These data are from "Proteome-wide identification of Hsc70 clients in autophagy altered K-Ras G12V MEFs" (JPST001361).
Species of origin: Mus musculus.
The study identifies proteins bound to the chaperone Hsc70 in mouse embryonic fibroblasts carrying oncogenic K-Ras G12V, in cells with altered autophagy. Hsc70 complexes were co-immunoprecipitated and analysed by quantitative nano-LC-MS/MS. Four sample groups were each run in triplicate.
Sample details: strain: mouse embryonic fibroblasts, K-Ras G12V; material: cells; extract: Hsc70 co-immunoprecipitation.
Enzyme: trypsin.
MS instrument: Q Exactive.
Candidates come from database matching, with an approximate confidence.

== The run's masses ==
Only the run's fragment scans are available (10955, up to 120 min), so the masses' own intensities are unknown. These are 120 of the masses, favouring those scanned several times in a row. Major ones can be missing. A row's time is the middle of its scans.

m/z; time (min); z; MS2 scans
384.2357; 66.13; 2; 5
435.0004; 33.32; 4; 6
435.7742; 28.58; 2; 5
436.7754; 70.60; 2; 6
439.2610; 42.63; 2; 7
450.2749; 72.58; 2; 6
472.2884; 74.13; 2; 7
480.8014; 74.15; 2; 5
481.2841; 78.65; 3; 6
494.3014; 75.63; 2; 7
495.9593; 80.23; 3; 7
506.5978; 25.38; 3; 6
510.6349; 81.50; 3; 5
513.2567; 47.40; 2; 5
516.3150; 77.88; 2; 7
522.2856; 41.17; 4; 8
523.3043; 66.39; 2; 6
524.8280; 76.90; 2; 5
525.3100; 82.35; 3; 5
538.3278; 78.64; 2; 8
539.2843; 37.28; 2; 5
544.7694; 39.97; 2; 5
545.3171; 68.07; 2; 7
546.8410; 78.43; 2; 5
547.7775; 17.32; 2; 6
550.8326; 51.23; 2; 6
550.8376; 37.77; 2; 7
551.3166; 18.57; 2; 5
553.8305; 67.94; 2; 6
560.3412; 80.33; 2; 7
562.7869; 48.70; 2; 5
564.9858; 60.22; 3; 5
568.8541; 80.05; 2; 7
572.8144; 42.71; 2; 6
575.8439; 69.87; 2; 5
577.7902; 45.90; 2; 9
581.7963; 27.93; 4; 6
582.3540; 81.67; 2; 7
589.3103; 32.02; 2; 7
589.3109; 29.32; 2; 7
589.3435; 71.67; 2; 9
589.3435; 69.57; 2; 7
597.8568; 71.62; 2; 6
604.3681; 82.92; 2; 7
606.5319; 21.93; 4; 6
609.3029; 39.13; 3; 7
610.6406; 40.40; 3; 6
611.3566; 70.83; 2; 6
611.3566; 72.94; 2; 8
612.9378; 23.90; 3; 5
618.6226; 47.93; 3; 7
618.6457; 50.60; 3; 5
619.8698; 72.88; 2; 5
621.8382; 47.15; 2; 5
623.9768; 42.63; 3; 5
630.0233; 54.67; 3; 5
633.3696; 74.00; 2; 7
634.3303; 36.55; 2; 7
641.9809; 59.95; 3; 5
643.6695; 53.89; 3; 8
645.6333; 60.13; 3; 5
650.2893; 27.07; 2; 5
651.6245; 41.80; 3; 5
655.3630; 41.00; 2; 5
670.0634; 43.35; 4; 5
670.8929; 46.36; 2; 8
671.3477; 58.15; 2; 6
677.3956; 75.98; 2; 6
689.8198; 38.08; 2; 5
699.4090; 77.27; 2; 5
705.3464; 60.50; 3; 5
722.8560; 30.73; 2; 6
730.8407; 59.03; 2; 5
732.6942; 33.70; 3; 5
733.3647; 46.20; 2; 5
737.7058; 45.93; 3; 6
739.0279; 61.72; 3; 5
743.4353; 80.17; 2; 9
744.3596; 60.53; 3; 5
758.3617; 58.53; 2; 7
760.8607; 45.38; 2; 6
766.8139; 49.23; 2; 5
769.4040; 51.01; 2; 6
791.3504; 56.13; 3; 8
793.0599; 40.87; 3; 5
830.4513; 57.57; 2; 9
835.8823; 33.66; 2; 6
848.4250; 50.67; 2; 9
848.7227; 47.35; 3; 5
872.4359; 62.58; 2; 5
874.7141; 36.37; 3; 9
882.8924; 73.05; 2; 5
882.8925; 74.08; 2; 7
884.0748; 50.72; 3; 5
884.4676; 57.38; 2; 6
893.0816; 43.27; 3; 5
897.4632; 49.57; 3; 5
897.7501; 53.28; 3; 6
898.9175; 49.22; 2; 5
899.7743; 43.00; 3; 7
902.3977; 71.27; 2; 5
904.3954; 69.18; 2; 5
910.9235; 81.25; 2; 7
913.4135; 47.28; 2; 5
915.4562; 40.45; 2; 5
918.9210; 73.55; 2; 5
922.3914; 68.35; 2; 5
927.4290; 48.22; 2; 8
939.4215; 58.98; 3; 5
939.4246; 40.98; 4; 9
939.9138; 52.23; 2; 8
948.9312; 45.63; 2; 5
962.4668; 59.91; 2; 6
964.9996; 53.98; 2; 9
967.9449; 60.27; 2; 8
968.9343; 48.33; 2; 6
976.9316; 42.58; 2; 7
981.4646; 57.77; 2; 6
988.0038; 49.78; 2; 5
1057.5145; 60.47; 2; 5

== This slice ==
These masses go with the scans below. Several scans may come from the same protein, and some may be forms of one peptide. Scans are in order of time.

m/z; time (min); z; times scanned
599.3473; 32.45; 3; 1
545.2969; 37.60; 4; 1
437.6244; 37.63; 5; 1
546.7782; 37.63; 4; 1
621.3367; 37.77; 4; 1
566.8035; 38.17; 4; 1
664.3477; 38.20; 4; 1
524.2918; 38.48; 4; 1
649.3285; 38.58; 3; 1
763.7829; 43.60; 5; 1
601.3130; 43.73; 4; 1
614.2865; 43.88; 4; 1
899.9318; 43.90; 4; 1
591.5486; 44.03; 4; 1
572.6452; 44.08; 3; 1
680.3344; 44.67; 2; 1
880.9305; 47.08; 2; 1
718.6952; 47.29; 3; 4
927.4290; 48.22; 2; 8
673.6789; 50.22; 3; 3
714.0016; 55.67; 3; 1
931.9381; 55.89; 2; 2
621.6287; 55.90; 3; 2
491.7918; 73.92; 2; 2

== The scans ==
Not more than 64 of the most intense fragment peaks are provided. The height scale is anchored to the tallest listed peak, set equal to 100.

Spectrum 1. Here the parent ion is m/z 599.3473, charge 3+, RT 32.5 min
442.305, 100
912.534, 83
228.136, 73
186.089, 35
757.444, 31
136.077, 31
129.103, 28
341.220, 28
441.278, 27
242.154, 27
Identified fragments:
m/z 442.305: y4
m/z 757.444: y7
m/z 228.136: b2
m/z 341.220: b3
m/z 129.103: y1-H2O
Candidates:
1. LNLQNKQSLTVDPVVK (90%)
Source protein: Heat shock 70 kDa protein 4 (Hspa4, Q61316)

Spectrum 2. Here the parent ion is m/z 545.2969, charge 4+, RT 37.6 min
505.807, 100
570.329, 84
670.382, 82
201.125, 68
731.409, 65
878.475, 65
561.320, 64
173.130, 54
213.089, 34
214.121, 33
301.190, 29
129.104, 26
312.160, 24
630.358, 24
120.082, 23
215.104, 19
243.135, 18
Identified fragments:
m/z 301.190: y3
m/z 505.807: y10^2+
m/z 570.329: y11^2+
m/z 670.382: y13^2+
m/z 215.104: b2
m/z 129.104: y1-H2O
m/z 561.320: y11-H2O^2+
m/z 173.130: SI-CO internal
m/z 201.125: SI internal
m/z 213.089: PD internal
m/z 243.135: IE internal
m/z 312.160: PDV internal
Candidates:
1. VDIEAPDVSIEGPEGKLKGPK (90%)
Source protein: AHNAK nucleoprotein (Ahnak, E9Q616)

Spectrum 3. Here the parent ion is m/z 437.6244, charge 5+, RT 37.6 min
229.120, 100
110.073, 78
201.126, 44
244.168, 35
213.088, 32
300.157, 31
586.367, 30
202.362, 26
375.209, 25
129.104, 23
Identified fragments:
m/z 244.168: y2
m/z 375.209: y3
m/z 229.120: b2
m/z 300.157: b3
m/z 129.104: y1-H2O
m/z 201.126: a2
m/z 213.088: PD internal
m/z 110.073: imm(H)
Candidates:
1. VEAPDVEVHGPDWHLKMPK (60%)
Source protein: AHNAK nucleoprotein (Ahnak, E9Q616), if the peptide is right

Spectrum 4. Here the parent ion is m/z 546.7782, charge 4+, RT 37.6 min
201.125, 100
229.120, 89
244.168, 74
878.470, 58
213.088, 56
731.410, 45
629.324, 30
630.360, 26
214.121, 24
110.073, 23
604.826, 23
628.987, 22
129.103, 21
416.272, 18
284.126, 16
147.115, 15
Identified fragments:
m/z 147.115: y1
m/z 244.168: y2
m/z 604.826: y10^2+
m/z 628.987: y16^3+
m/z 229.120: b2
m/z 129.103: y1-H2O
m/z 201.125: a2
m/z 213.088: PD internal
m/z 284.126: APD internal
m/z 110.073: imm(H)
m/z 629.324: y16^3+ isotope
Candidates:
1. VEAPDVEVHGPDWHLKMPK (90%)
Source protein: AHNAK nucleoprotein (Ahnak, E9Q616)

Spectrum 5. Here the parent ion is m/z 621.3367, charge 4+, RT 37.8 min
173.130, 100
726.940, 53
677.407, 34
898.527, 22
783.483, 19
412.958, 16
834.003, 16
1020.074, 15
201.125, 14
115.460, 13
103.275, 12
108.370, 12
Identified fragments:
m/z 677.407: y11^2+
m/z 726.940: y12^2+
m/z 783.483: y13^2+
m/z 834.003: y14^2+
m/z 898.527: y15^2+
m/z 201.125: b2
m/z 173.130: a2
Candidates:
1. SLDENQETIVLLESKNQRPLR (90%)
Source protein: Nestin (Nes, Q6P5H2)

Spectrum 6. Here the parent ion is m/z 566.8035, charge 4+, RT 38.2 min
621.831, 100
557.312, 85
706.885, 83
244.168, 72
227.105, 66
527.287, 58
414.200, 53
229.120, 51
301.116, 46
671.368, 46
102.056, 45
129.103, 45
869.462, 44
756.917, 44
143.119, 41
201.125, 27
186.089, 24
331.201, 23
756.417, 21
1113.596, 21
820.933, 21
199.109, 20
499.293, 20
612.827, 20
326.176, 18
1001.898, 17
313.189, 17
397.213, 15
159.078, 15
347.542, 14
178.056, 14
Identified fragments:
m/z 244.168: y2
m/z 331.201: y3
m/z 1113.596: y10
m/z 557.312: y10^2+
m/z 621.831: y11^2+
m/z 671.368: y12^2+
m/z 706.885: y13^2+
m/z 756.417: y14^2+
m/z 820.933: y15^2+
m/z 869.462: y16^2+
m/z 229.120: b2
m/z 414.200: b4
m/z 527.287: b5
m/z 129.103: y1-H2O
m/z 313.189: y3-H2O
m/z 612.827: y11-H2O^2+
m/z 201.125: a2
m/z 499.293: a5
m/z 186.089: AN internal
m/z 199.109: PE-CO internal
m/z 227.105: PE internal
m/z 301.116: DAN internal
m/z 326.176: PEV internal
m/z 397.213: PEVA internal
m/z 102.056: imm(E)
Candidates:
1. LDANIPEVAVEGPEGKWKSPK (99%)
Source protein: AHNAK nucleoprotein (Ahnak, E9Q616)

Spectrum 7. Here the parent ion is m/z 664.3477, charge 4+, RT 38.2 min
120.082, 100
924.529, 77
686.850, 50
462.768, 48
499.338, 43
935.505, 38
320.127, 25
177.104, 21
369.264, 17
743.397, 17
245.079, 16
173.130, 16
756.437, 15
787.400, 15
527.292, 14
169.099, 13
Identified fragments:
m/z 499.338: y4
m/z 756.437: y6
m/z 924.529: y8
m/z 462.768: y8^2+
m/z 527.292: y9^2+
m/z 686.850: y12^2+
m/z 743.397: y13^2+
m/z 369.264: b3
m/z 935.505: b10
m/z 169.099: PA internal
m/z 245.079: DE internal
m/z 320.127: GFD internal
m/z 120.082: imm(F)
Candidates:
1. VLRPPGGGSNFSLGFDEPAEQPVRK (90%)
Source protein: Jupiter microtubule associated homolog 1 (Jpt1, P97825)

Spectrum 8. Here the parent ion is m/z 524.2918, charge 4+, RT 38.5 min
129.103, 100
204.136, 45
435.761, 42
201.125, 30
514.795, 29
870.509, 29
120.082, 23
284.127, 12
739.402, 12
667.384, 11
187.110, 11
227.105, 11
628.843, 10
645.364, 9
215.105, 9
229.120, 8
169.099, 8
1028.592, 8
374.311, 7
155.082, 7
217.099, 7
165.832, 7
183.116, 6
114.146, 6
Identified fragments:
m/z 204.136: y2
m/z 645.364: y6
m/z 870.509: y8
m/z 435.761: y8^2+
m/z 1028.592: y10
m/z 514.795: y10^2+
m/z 628.843: y12^2+
m/z 215.105: b2
m/z 739.402: b7
m/z 129.103: y1-H2O
m/z 187.110: a2
m/z 155.082: GP internal
m/z 169.099: AP internal
m/z 183.116: IS-H2O internal
m/z 201.125: IS internal
m/z 227.105: PE internal
m/z 229.120: DL internal
m/z 284.127: GPE internal
m/z 667.384: PKVNID internal
Candidates:
1. VDLKGPEVDISAPKVNIDGK (90%)
Source protein: AHNAK nucleoprotein (Ahnak, E9Q616)

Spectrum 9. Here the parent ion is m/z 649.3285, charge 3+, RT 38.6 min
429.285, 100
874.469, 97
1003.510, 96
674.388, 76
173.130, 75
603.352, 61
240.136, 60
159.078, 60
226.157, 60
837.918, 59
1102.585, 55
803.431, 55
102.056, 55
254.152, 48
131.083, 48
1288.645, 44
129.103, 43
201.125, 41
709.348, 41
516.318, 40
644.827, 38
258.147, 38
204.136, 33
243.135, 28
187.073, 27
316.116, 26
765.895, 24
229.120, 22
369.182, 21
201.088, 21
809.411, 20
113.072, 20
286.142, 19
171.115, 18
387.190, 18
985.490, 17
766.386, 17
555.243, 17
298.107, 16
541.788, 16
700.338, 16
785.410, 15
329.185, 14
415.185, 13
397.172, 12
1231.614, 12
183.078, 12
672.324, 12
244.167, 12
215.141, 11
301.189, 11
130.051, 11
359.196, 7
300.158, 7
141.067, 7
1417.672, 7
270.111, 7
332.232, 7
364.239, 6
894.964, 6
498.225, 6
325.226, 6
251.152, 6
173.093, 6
Identified fragments:
m/z 204.136: y2
m/z 332.232: y3
m/z 429.285: y4
m/z 516.318: y5
m/z 603.352: y6
m/z 674.388: y7
m/z 803.431: y8
m/z 874.469: y9
m/z 1003.510: y10
m/z 1102.585: y11
m/z 1231.614: y12
m/z 1288.645: y13
m/z 644.827: y13^2+
m/z 709.348: y14^2+
m/z 765.895: y15^2+
m/z 809.411: y16^2+
m/z 837.918: y17^2+
m/z 159.078: b2
m/z 329.185: b4
m/z 129.103: y1-H2O
m/z 985.490: y10-H2O
m/z 700.338: y14-H2O^2+
m/z 141.067: b2-H2O
m/z 254.152: b3-H2O
m/z 131.083: a2
m/z 244.167: a3
m/z 301.189: a4
m/z 171.115: LG internal
m/z 173.093: EA-CO internal
m/z 173.130: SL-CO internal
m/z 183.078: EA-H2O internal
m/z 187.073: EG internal
m/z 201.088: EA internal
m/z 201.125: SL internal
m/z 215.141: LE-CO internal
m/z 226.157: PK internal
m/z 229.120: EV internal
m/z 240.136: SLG-H2O internal
m/z 243.135: LE internal
m/z 258.147: SLG internal
m/z 286.142: GEV internal
m/z 298.107: EGE-H2O internal
m/z 300.158: LEG internal
m/z 316.116: EGE internal
m/z 387.190: GSLE internal
m/z 415.185: EGEV internal
m/z 102.056: imm(E)
Candidates:
1. ASLGSLEGEVEAEASSPKGK (99%)
Source protein: AHNAK nucleoprotein (Ahnak, E9Q616)

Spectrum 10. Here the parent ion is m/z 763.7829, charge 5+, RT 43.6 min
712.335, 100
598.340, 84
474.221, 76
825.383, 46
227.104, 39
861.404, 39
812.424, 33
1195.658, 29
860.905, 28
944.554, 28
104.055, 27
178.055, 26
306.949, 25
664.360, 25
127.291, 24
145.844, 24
Identified fragments:
m/z 474.221: y9^2+
m/z 712.335: b14^2+
m/z 825.383: b16^2+
m/z 860.905: b17^2+
m/z 227.104: EP internal
m/z 104.055: imm(M)
m/z 861.404: b17^2+ isotope
Candidates:
1. SGRAQVHVSEEGGEPEAMLQVLGPKPALPEGTEDTAK (60%)
Source protein: Gelsolin (Gsn, P13020), if the peptide is right

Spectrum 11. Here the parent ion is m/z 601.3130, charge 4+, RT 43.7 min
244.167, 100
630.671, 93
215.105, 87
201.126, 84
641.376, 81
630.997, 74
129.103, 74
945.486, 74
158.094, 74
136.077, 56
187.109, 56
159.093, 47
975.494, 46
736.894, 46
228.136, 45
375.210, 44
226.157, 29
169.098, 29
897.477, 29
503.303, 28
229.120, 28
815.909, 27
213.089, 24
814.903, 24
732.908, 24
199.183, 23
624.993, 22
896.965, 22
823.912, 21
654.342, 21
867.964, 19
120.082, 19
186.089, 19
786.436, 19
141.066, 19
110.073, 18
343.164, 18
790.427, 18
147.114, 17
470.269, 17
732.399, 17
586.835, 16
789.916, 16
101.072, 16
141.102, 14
Identified fragments:
m/z 147.114: y1
m/z 244.167: y2
m/z 375.210: y3
m/z 503.303: y4
m/z 470.269: y7^2+
m/z 732.399: y12^2+
m/z 789.916: y13^2+
m/z 896.965: y15^2+
m/z 945.486: y16^2+
m/z 630.671: y16^3+
m/z 654.342: y17^3+
m/z 215.105: b2
m/z 129.103: y1-H2O
m/z 226.157: y2-H2O
m/z 187.109: a2
m/z 343.164: DIN internal
m/z 110.073: imm(H)
m/z 159.093: imm(W)
Candidates:
1. VDINAPDVDVRGPDWHLKMPK (99%)
Source protein: AHNAK nucleoprotein (Ahnak, E9Q616)

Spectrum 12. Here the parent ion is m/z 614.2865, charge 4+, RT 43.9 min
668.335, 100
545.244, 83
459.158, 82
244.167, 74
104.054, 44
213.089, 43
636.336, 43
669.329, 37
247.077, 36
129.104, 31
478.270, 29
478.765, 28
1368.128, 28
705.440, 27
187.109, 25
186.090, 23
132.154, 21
Identified fragments:
m/z 244.167: y2
m/z 478.270: y7^2+
m/z 247.077: b2
m/z 545.244: b5
m/z 129.104: y1-H2O
m/z 705.440: y6-CH4SO
m/z 668.335: y11-NH3^2+
m/z 213.089: PD internal
m/z 104.054: imm(M)
Candidates:
1. MDINAPDMDVQGPDWHLKM(+15.99)PK (40%)
2. MDINAPDM(+15.99)DVQGPDWHLKMPK (15%)
The site of the modification is ambiguous.
Source protein: AHNAK nucleoprotein (Ahnak, E9Q616), if the peptide is right

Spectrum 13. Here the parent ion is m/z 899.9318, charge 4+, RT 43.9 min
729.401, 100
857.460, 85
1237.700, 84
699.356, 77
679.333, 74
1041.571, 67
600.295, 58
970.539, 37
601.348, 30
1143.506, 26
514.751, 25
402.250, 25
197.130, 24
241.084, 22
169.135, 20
Identified fragments:
m/z 402.250: y3
m/z 601.348: y5
m/z 729.401: y6
m/z 857.460: y7
m/z 970.539: y8
m/z 1041.571: y9
m/z 1237.700: y11
m/z 600.295: b6
m/z 699.356: b7
m/z 514.751: b11^2+
m/z 1143.506: b12
m/z 679.333: b14^2+
m/z 169.135: PV-CO internal
m/z 197.130: PV internal
Candidates:
1. RGNNSAVGSNADLTIEEDEEEEPVALQQAQQVR (90%)
Source protein: Caveolae-associated protein 2 (Cavin2, Q63918)

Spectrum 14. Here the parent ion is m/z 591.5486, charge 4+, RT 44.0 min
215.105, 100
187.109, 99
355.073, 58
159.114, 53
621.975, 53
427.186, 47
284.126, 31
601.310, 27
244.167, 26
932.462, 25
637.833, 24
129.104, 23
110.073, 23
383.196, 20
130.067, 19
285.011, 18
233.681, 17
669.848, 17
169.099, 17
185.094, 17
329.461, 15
Identified fragments:
m/z 244.167: y2
m/z 601.310: y10^2+
m/z 669.848: y11^2+
m/z 932.462: y16^2+
m/z 621.975: y16^3+
m/z 215.105: b2
m/z 129.104: y1-H2O
m/z 383.196: b4-H2O
m/z 187.109: a2
m/z 427.186: PDVD internal
m/z 110.073: imm(H)
Candidates:
1. VDVSVPDVDVHGPDWNLKM(+15.99)PK (85%)
Source protein: AHNAK nucleoprotein (Ahnak, E9Q616)

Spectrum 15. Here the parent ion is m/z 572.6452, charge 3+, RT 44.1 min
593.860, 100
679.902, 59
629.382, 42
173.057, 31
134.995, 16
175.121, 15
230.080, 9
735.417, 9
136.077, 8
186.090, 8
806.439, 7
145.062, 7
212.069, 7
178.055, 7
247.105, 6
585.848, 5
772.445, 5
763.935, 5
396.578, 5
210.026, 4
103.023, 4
Identified fragments:
m/z 175.121: y1
m/z 593.860: y10^2+
m/z 629.382: y11^2+
m/z 679.902: y12^2+
m/z 772.445: y14^2+
m/z 173.057: b2
m/z 230.080: b3
m/z 735.417: y13-NH3^2+
m/z 763.935: y14-NH3^2+
m/z 212.069: b3-H2O
m/z 145.062: a2
m/z 186.090: GQ internal
Candidates:
1. DGGQTAPASIRLFQVR (90%)
Source protein: Gelsolin (Gsn, P13020)

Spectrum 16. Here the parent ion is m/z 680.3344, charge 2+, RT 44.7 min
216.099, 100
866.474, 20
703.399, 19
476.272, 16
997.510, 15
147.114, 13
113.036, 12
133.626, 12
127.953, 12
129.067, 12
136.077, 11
Identified fragments:
m/z 147.114: y1
m/z 476.272: y4
m/z 703.399: y6
m/z 866.474: y7
m/z 997.510: y8
m/z 216.099: b2
m/z 136.077: imm(Y)
Candidates:
1. TNFMYQVDTLK (99%)
Source protein: Leucine-rich repeat flightless-interacting protein 1 (Lrrfip1, Q3UZ39)

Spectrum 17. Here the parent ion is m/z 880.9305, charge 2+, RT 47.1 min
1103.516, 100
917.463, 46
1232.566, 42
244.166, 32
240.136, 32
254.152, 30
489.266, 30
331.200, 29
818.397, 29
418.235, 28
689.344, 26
Compared with scan 9, this peptide measures about 185.12 Da lighter. Moved by the same mass: that scan's y4 to 244.166 (y2 here), y5 to 331.200 (y3 here), y6 to 418.235 (y4 here), y7 to 489.266 (y5 here), y9 to 689.344 (y7 here).
Identified fragments:
m/z 244.166: y2
m/z 331.200: y3
m/z 418.235: y4
m/z 489.266: y5
m/z 689.344: y7
m/z 818.397: y8
m/z 917.463: y9
m/z 1103.516: y11
m/z 1232.566: y12
m/z 254.152: b3-H2O
Candidates:
1. ASLGSLEGEVEAEASSPK (99%)
Source protein: AHNAK nucleoprotein (Ahnak, E9Q616)

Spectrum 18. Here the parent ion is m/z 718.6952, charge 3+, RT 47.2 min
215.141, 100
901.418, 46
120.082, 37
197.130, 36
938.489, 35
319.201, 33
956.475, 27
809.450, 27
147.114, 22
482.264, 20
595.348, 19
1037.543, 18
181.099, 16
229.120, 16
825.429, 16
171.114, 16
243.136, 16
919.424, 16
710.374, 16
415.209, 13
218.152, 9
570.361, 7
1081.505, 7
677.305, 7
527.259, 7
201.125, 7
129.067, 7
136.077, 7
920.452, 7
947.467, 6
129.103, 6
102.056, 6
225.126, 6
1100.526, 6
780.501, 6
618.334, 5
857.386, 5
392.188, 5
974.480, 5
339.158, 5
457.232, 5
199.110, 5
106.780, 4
Identified fragments:
m/z 147.114: y1
m/z 218.152: y2
m/z 319.201: y3
m/z 482.264: y4
m/z 595.348: y5
m/z 710.374: y6
m/z 809.450: y7
m/z 938.489: y8
m/z 1037.543: y9
m/z 618.334: y11^2+
m/z 825.429: y15^2+
m/z 956.475: y17^2+
m/z 243.136: b2
m/z 919.424: b8
m/z 129.103: y1-H2O
m/z 201.125: y2-NH3
m/z 947.467: y17-H2O^2+
m/z 225.126: b2-H2O
m/z 901.418: b8-H2O
m/z 1100.526: b10-NH3
m/z 102.056: a1
m/z 215.141: a2
m/z 171.114: PT-CO internal
m/z 181.099: PT-H2O internal
m/z 199.110: PT internal
m/z 229.120: VE internal
m/z 415.209: SRGN internal
m/z 457.232: EVDL internal
m/z 120.082: imm(F)
m/z 136.077: imm(Y)
Candidates:
1. EIFDSRGNPTVEVDLYTAK (99%)
Source protein: Alpha-enolase (Eno1, P17182)

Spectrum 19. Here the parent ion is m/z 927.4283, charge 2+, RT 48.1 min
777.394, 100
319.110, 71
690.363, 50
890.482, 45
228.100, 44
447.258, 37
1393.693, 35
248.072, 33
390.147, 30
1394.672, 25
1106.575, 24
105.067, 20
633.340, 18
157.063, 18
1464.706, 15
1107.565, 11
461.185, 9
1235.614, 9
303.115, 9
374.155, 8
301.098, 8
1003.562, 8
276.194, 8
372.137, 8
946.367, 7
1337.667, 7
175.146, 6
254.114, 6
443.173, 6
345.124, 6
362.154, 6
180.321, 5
Identified fragments: none
Candidates: none found

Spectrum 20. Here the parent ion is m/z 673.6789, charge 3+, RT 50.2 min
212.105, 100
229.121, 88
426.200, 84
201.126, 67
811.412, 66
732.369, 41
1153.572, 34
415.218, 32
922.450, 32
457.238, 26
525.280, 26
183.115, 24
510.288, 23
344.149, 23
Identified fragments:
m/z 415.218: y3
m/z 811.412: y7
m/z 1153.572: y10
m/z 732.369: y13^2+
m/z 229.121: b2
m/z 457.238: b4
m/z 510.288: y4-H2O
m/z 922.450: y8-NH3
m/z 201.126: a2
m/z 212.105: PN internal
m/z 344.149: DID internal
m/z 426.200: DVPN internal
Candidates:
1. LDIDVPNVDVQGPELHMK (90%)
Source protein: AHNAK nucleoprotein (Ahnak, E9Q616)

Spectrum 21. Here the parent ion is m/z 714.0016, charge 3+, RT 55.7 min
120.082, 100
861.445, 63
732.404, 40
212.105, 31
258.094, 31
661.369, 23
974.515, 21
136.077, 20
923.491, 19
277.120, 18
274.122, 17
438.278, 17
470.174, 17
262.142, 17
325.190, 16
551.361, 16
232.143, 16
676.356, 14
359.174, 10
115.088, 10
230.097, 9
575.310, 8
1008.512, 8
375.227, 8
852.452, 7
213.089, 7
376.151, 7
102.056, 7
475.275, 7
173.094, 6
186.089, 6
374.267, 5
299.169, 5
Identified fragments:
m/z 262.142: y2
m/z 375.227: y3
m/z 575.310: y5
m/z 676.356: y6
m/z 861.445: y8
m/z 974.515: y9
m/z 274.122: b3-H2O
m/z 173.094: TA internal
m/z 186.089: GQ internal
m/z 213.089: PD internal
m/z 230.097: PC(+57.02)-CO internal
m/z 258.094: PC(+57.02) internal
m/z 277.120: FE internal
m/z 376.151: PDY internal
m/z 470.174: PC(+57.02)PD internal
m/z 102.056: imm(E)
m/z 120.082: imm(F)
m/z 136.077: imm(Y)
Candidates:
1. GSFEPC(+57.02)PDYILGQTAEIDK (90%)
Source protein: Leucine-rich repeat flightless-interacting protein 1 (Lrrfip1, Q3UZ39)
Another precursor seems to contribute: PGGLLLGDEAPNFEANTTIGR (3+, m/z 714.70): b3 212.105, y2 232.143, b4 325.190, b5 438.278, b6 551.361, y6 661.369, y7 732.404, b9 852.452, b10 923.491

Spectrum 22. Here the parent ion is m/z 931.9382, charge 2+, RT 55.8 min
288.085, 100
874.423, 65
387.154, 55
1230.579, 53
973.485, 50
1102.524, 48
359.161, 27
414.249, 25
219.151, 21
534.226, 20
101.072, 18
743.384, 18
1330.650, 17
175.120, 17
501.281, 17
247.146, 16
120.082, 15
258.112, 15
Identified fragments:
m/z 175.120: y1
m/z 414.249: y4
m/z 501.281: y5
m/z 743.384: y7
m/z 874.423: y8
m/z 973.485: y9
m/z 1102.524: y10
m/z 1230.579: y11
m/z 288.085: b3
m/z 387.154: b4
m/z 534.226: b5
m/z 359.161: a4
m/z 219.151: VF-CO internal
m/z 247.146: VF internal
m/z 258.112: QE internal
m/z 101.072: imm(Q)
m/z 120.082: imm(F)
Candidates:
1. DDGVFVQEVMQNSPAAR (99%)
Source protein: AHNAK nucleoprotein (Ahnak, E9Q616)

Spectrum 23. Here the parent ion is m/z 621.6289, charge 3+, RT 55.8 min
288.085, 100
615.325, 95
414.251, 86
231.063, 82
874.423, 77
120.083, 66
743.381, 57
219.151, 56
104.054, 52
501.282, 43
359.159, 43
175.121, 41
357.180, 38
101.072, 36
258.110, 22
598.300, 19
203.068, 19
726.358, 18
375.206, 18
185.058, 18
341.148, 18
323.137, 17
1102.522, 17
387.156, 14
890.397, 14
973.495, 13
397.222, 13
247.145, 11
Same neutral mass as scan 22, in a different charge state and at about the same time. The peaks in common include that scan's b4, y1, y4, y5, y7, y8, y9 and y10.
Identified fragments:
m/z 175.121: y1
m/z 414.251: y4
m/z 501.282: y5
m/z 615.325: y6
m/z 743.381: y7
m/z 874.423: y8
m/z 973.495: y9
m/z 1102.522: y10
m/z 231.063: b2
m/z 288.085: b3
m/z 387.156: b4
m/z 890.397: b8
m/z 397.222: y4-NH3
m/z 598.300: y6-NH3
m/z 726.358: y7-NH3
m/z 203.068: a2
m/z 359.159: a4
m/z 219.151: VF-CO internal
m/z 247.145: VF internal
m/z 258.110: QE internal
m/z 357.180: VQE internal
m/z 375.206: FVQ internal
m/z 101.072: imm(Q)
m/z 104.054: imm(M)
m/z 120.083: imm(F)
Candidates:
1. DDGVFVQEVMQNSPAAR (99%)
Source protein: AHNAK nucleoprotein (Ahnak, E9Q616)

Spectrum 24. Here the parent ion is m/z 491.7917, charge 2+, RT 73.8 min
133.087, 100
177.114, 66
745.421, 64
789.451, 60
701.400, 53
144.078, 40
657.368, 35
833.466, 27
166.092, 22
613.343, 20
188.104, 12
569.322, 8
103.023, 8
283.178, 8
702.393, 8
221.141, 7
Identified fragments: none
Candidates: not identified

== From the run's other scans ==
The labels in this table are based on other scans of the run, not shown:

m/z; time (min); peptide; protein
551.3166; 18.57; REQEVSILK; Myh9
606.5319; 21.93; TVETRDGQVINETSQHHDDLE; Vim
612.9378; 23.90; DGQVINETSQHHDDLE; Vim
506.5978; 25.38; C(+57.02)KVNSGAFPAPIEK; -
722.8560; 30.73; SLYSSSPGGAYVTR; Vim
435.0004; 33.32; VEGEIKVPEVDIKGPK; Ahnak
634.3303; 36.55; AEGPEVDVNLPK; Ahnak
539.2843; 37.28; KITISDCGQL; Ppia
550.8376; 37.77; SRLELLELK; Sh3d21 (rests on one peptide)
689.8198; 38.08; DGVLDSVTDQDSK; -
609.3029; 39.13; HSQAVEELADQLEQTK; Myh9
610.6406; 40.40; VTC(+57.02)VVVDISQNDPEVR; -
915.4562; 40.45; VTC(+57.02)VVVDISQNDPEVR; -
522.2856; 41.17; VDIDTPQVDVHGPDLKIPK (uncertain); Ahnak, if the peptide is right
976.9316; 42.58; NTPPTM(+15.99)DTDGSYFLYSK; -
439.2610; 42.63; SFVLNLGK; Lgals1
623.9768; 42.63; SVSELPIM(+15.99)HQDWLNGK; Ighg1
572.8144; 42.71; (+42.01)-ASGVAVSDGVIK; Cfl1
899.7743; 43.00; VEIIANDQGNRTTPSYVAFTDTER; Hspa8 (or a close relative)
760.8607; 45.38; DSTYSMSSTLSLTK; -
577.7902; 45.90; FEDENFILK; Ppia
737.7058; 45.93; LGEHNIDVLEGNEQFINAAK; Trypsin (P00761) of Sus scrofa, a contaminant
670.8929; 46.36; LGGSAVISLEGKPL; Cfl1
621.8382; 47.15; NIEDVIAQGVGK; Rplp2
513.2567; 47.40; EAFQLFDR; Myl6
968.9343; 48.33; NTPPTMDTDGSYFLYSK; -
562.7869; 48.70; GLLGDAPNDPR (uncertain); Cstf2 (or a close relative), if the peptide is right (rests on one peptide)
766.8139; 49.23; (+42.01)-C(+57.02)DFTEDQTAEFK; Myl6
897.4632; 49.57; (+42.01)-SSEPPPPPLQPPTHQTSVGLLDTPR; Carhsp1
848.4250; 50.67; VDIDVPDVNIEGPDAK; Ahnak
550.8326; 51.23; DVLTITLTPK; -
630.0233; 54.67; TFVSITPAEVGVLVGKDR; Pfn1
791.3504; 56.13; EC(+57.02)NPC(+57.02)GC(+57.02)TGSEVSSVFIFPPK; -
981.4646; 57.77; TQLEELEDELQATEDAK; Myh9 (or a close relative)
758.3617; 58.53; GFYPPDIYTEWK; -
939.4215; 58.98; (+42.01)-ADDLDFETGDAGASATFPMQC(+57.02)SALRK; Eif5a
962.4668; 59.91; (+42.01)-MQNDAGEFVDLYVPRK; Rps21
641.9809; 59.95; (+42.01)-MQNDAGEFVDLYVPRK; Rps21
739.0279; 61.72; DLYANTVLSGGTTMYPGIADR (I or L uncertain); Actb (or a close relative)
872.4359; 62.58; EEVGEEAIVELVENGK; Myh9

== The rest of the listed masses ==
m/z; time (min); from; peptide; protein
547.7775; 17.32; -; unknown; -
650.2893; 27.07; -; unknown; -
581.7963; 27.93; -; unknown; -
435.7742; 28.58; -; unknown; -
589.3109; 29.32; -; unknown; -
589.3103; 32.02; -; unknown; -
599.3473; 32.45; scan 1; LNLQNKQSLTVDPVVK; Hspa4
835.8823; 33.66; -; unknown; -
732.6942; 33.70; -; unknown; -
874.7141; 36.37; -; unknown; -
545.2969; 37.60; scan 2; VDIEAPDVSIEGPEGKLKGPK; Ahnak
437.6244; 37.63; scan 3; VEAPDVEVHGPDWHLKMPK (uncertain); Ahnak, if the peptide is right
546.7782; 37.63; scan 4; VEAPDVEVHGPDWHLKMPK; Ahnak
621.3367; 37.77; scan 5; SLDENQETIVLLESKNQRPLR; Nes
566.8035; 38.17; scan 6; LDANIPEVAVEGPEGKWKSPK; Ahnak
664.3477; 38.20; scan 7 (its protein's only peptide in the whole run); VLRPPGGGSNFSLGFDEPAEQPVRK; Jpt1 (rests on one peptide)
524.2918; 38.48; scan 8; VDLKGPEVDISAPKVNIDGK; Ahnak
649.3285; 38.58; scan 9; ASLGSLEGEVEAEASSPKGK; Ahnak
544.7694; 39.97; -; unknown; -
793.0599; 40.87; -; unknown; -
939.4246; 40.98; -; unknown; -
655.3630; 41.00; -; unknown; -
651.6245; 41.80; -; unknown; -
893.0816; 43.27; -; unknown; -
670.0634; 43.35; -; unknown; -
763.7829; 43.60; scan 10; SGRAQVHVSEEGGEPEAMLQVLGPKPALPEGTEDTAK (uncertain); Gsn, if the peptide is right
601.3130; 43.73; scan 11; VDINAPDVDVRGPDWHLKMPK; Ahnak
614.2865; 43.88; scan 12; MDINAPDMDVQGPDWHLKM(+15.99)PK (only a guess); Ahnak, if the peptide is right
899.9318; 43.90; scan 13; RGNNSAVGSNADLTIEEDEEEEPVALQQAQQVR; Cavin2
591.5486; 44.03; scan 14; VDVSVPDVDVHGPDWNLKM(+15.99)PK; Ahnak
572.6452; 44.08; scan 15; DGGQTAPASIRLFQVR; Gsn
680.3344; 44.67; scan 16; TNFMYQVDTLK; Lrrfip1
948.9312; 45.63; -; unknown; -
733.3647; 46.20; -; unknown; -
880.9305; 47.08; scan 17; ASLGSLEGEVEAEASSPK; Ahnak
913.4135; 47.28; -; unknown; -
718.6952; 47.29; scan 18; EIFDSRGNPTVEVDLYTAK; Eno1
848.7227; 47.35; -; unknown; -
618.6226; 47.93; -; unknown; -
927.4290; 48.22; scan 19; unknown; -
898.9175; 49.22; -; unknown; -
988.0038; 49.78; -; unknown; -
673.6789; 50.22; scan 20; LDIDVPNVDVQGPELHMK; Ahnak
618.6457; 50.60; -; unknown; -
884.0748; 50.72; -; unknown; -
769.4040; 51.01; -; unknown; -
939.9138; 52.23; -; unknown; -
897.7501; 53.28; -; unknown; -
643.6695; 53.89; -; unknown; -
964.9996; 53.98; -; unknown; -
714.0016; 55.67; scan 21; GSFEPC(+57.02)PDYILGQTAEIDK; Lrrfip1
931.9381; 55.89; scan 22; DDGVFVQEVMQNSPAAR; Ahnak
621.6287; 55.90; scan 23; DDGVFVQEVMQNSPAAR; Ahnak
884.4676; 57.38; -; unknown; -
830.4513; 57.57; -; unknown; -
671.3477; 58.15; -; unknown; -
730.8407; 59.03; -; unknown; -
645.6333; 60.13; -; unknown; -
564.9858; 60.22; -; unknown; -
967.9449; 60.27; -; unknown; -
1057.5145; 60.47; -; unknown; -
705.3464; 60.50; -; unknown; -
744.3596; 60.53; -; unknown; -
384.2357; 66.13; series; likely an ethoxylated polymer, in a series 44.026 Da apart in neutral mass; -
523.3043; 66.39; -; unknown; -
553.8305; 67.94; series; likely an ethoxylated polymer, in a series 44.026 Da apart in neutral mass; -
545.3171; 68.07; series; likely an ethoxylated polymer, in a series 44.026 Da apart in neutral mass; -
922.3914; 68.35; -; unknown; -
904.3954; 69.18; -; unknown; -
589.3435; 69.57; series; likely an ethoxylated polymer, in a series 44.026 Da apart in neutral mass; -
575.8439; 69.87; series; likely an ethoxylated polymer, in a series 44.026 Da apart in neutral mass; -
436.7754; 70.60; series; likely an ethoxylated polymer, in a series 44.026 Da apart in neutral mass; -
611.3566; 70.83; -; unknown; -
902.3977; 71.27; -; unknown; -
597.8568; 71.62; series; likely an ethoxylated polymer, in a series 44.026 Da apart in neutral mass; -
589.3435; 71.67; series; likely an ethoxylated polymer, in a series 44.026 Da apart in neutral mass; -
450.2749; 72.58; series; likely an ethoxylated polymer, in a series 44.026 Da apart in neutral mass; -
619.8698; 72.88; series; likely an ethoxylated polymer, in a series 44.026 Da apart in neutral mass; -
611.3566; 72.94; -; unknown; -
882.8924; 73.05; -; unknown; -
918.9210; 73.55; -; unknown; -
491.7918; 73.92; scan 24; unknown; -
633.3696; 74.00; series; likely an ethoxylated polymer, in a series 44.026 Da apart in neutral mass; -
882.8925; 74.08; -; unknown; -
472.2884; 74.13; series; likely an ethoxylated polymer, in a series 44.026 Da apart in neutral mass; -
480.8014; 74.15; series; likely an ethoxylated polymer, in a series 44.026 Da apart in neutral mass; -
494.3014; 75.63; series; likely an ethoxylated polymer, in a series 44.026 Da apart in neutral mass; -
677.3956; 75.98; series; likely an ethoxylated polymer, in a series 44.026 Da apart in neutral mass; -
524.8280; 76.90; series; likely an ethoxylated polymer, in a series 44.026 Da apart in neutral mass; -
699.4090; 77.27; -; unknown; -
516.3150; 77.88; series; likely an ethoxylated polymer, in a series 44.026 Da apart in neutral mass; -
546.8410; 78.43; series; likely an ethoxylated polymer, in a series 44.026 Da apart in neutral mass; -
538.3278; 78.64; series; likely an ethoxylated polymer, in a series 44.026 Da apart in neutral mass; -
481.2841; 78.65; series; likely an ethoxylated polymer, in a series 44.026 Da apart in neutral mass; -
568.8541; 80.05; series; likely an ethoxylated polymer, in a series 44.026 Da apart in neutral mass; -
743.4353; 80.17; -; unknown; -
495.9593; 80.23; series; likely an ethoxylated polymer, in a series 44.026 Da apart in neutral mass; -
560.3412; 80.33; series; likely an ethoxylated polymer, in a series 44.026 Da apart in neutral mass; -
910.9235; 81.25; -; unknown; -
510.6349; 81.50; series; likely an ethoxylated polymer, in a series 44.026 Da apart in neutral mass; -
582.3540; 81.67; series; likely an ethoxylated polymer, in a series 44.026 Da apart in neutral mass; -
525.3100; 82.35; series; likely an ethoxylated polymer, in a series 44.026 Da apart in neutral mass; -
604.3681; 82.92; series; likely an ethoxylated polymer, in a series 44.026 Da apart in neutral mass; -

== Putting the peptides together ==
- Scans 2, 4, 6, 8, 9, 11, 14, 17, 20, 22 and 23: 10 peptides of AHNAK nucleoprotein (Ahnak, E9Q616). These scans cover residues 30-46, 858-875, 979-999, 1413-1433, 1613-1631, 1806-1826, 2337-2357, 3055-3074 and 5521-5540 of its 5656 residues. Scans 3 and 12 may belong here too.
- Scans 16 and 21: 2 peptides of Leucine-rich repeat flightless-interacting protein 1 (Lrrfip1, Q3UZ39). These scans cover residues 130-140 and 376-394 of its 729 residues.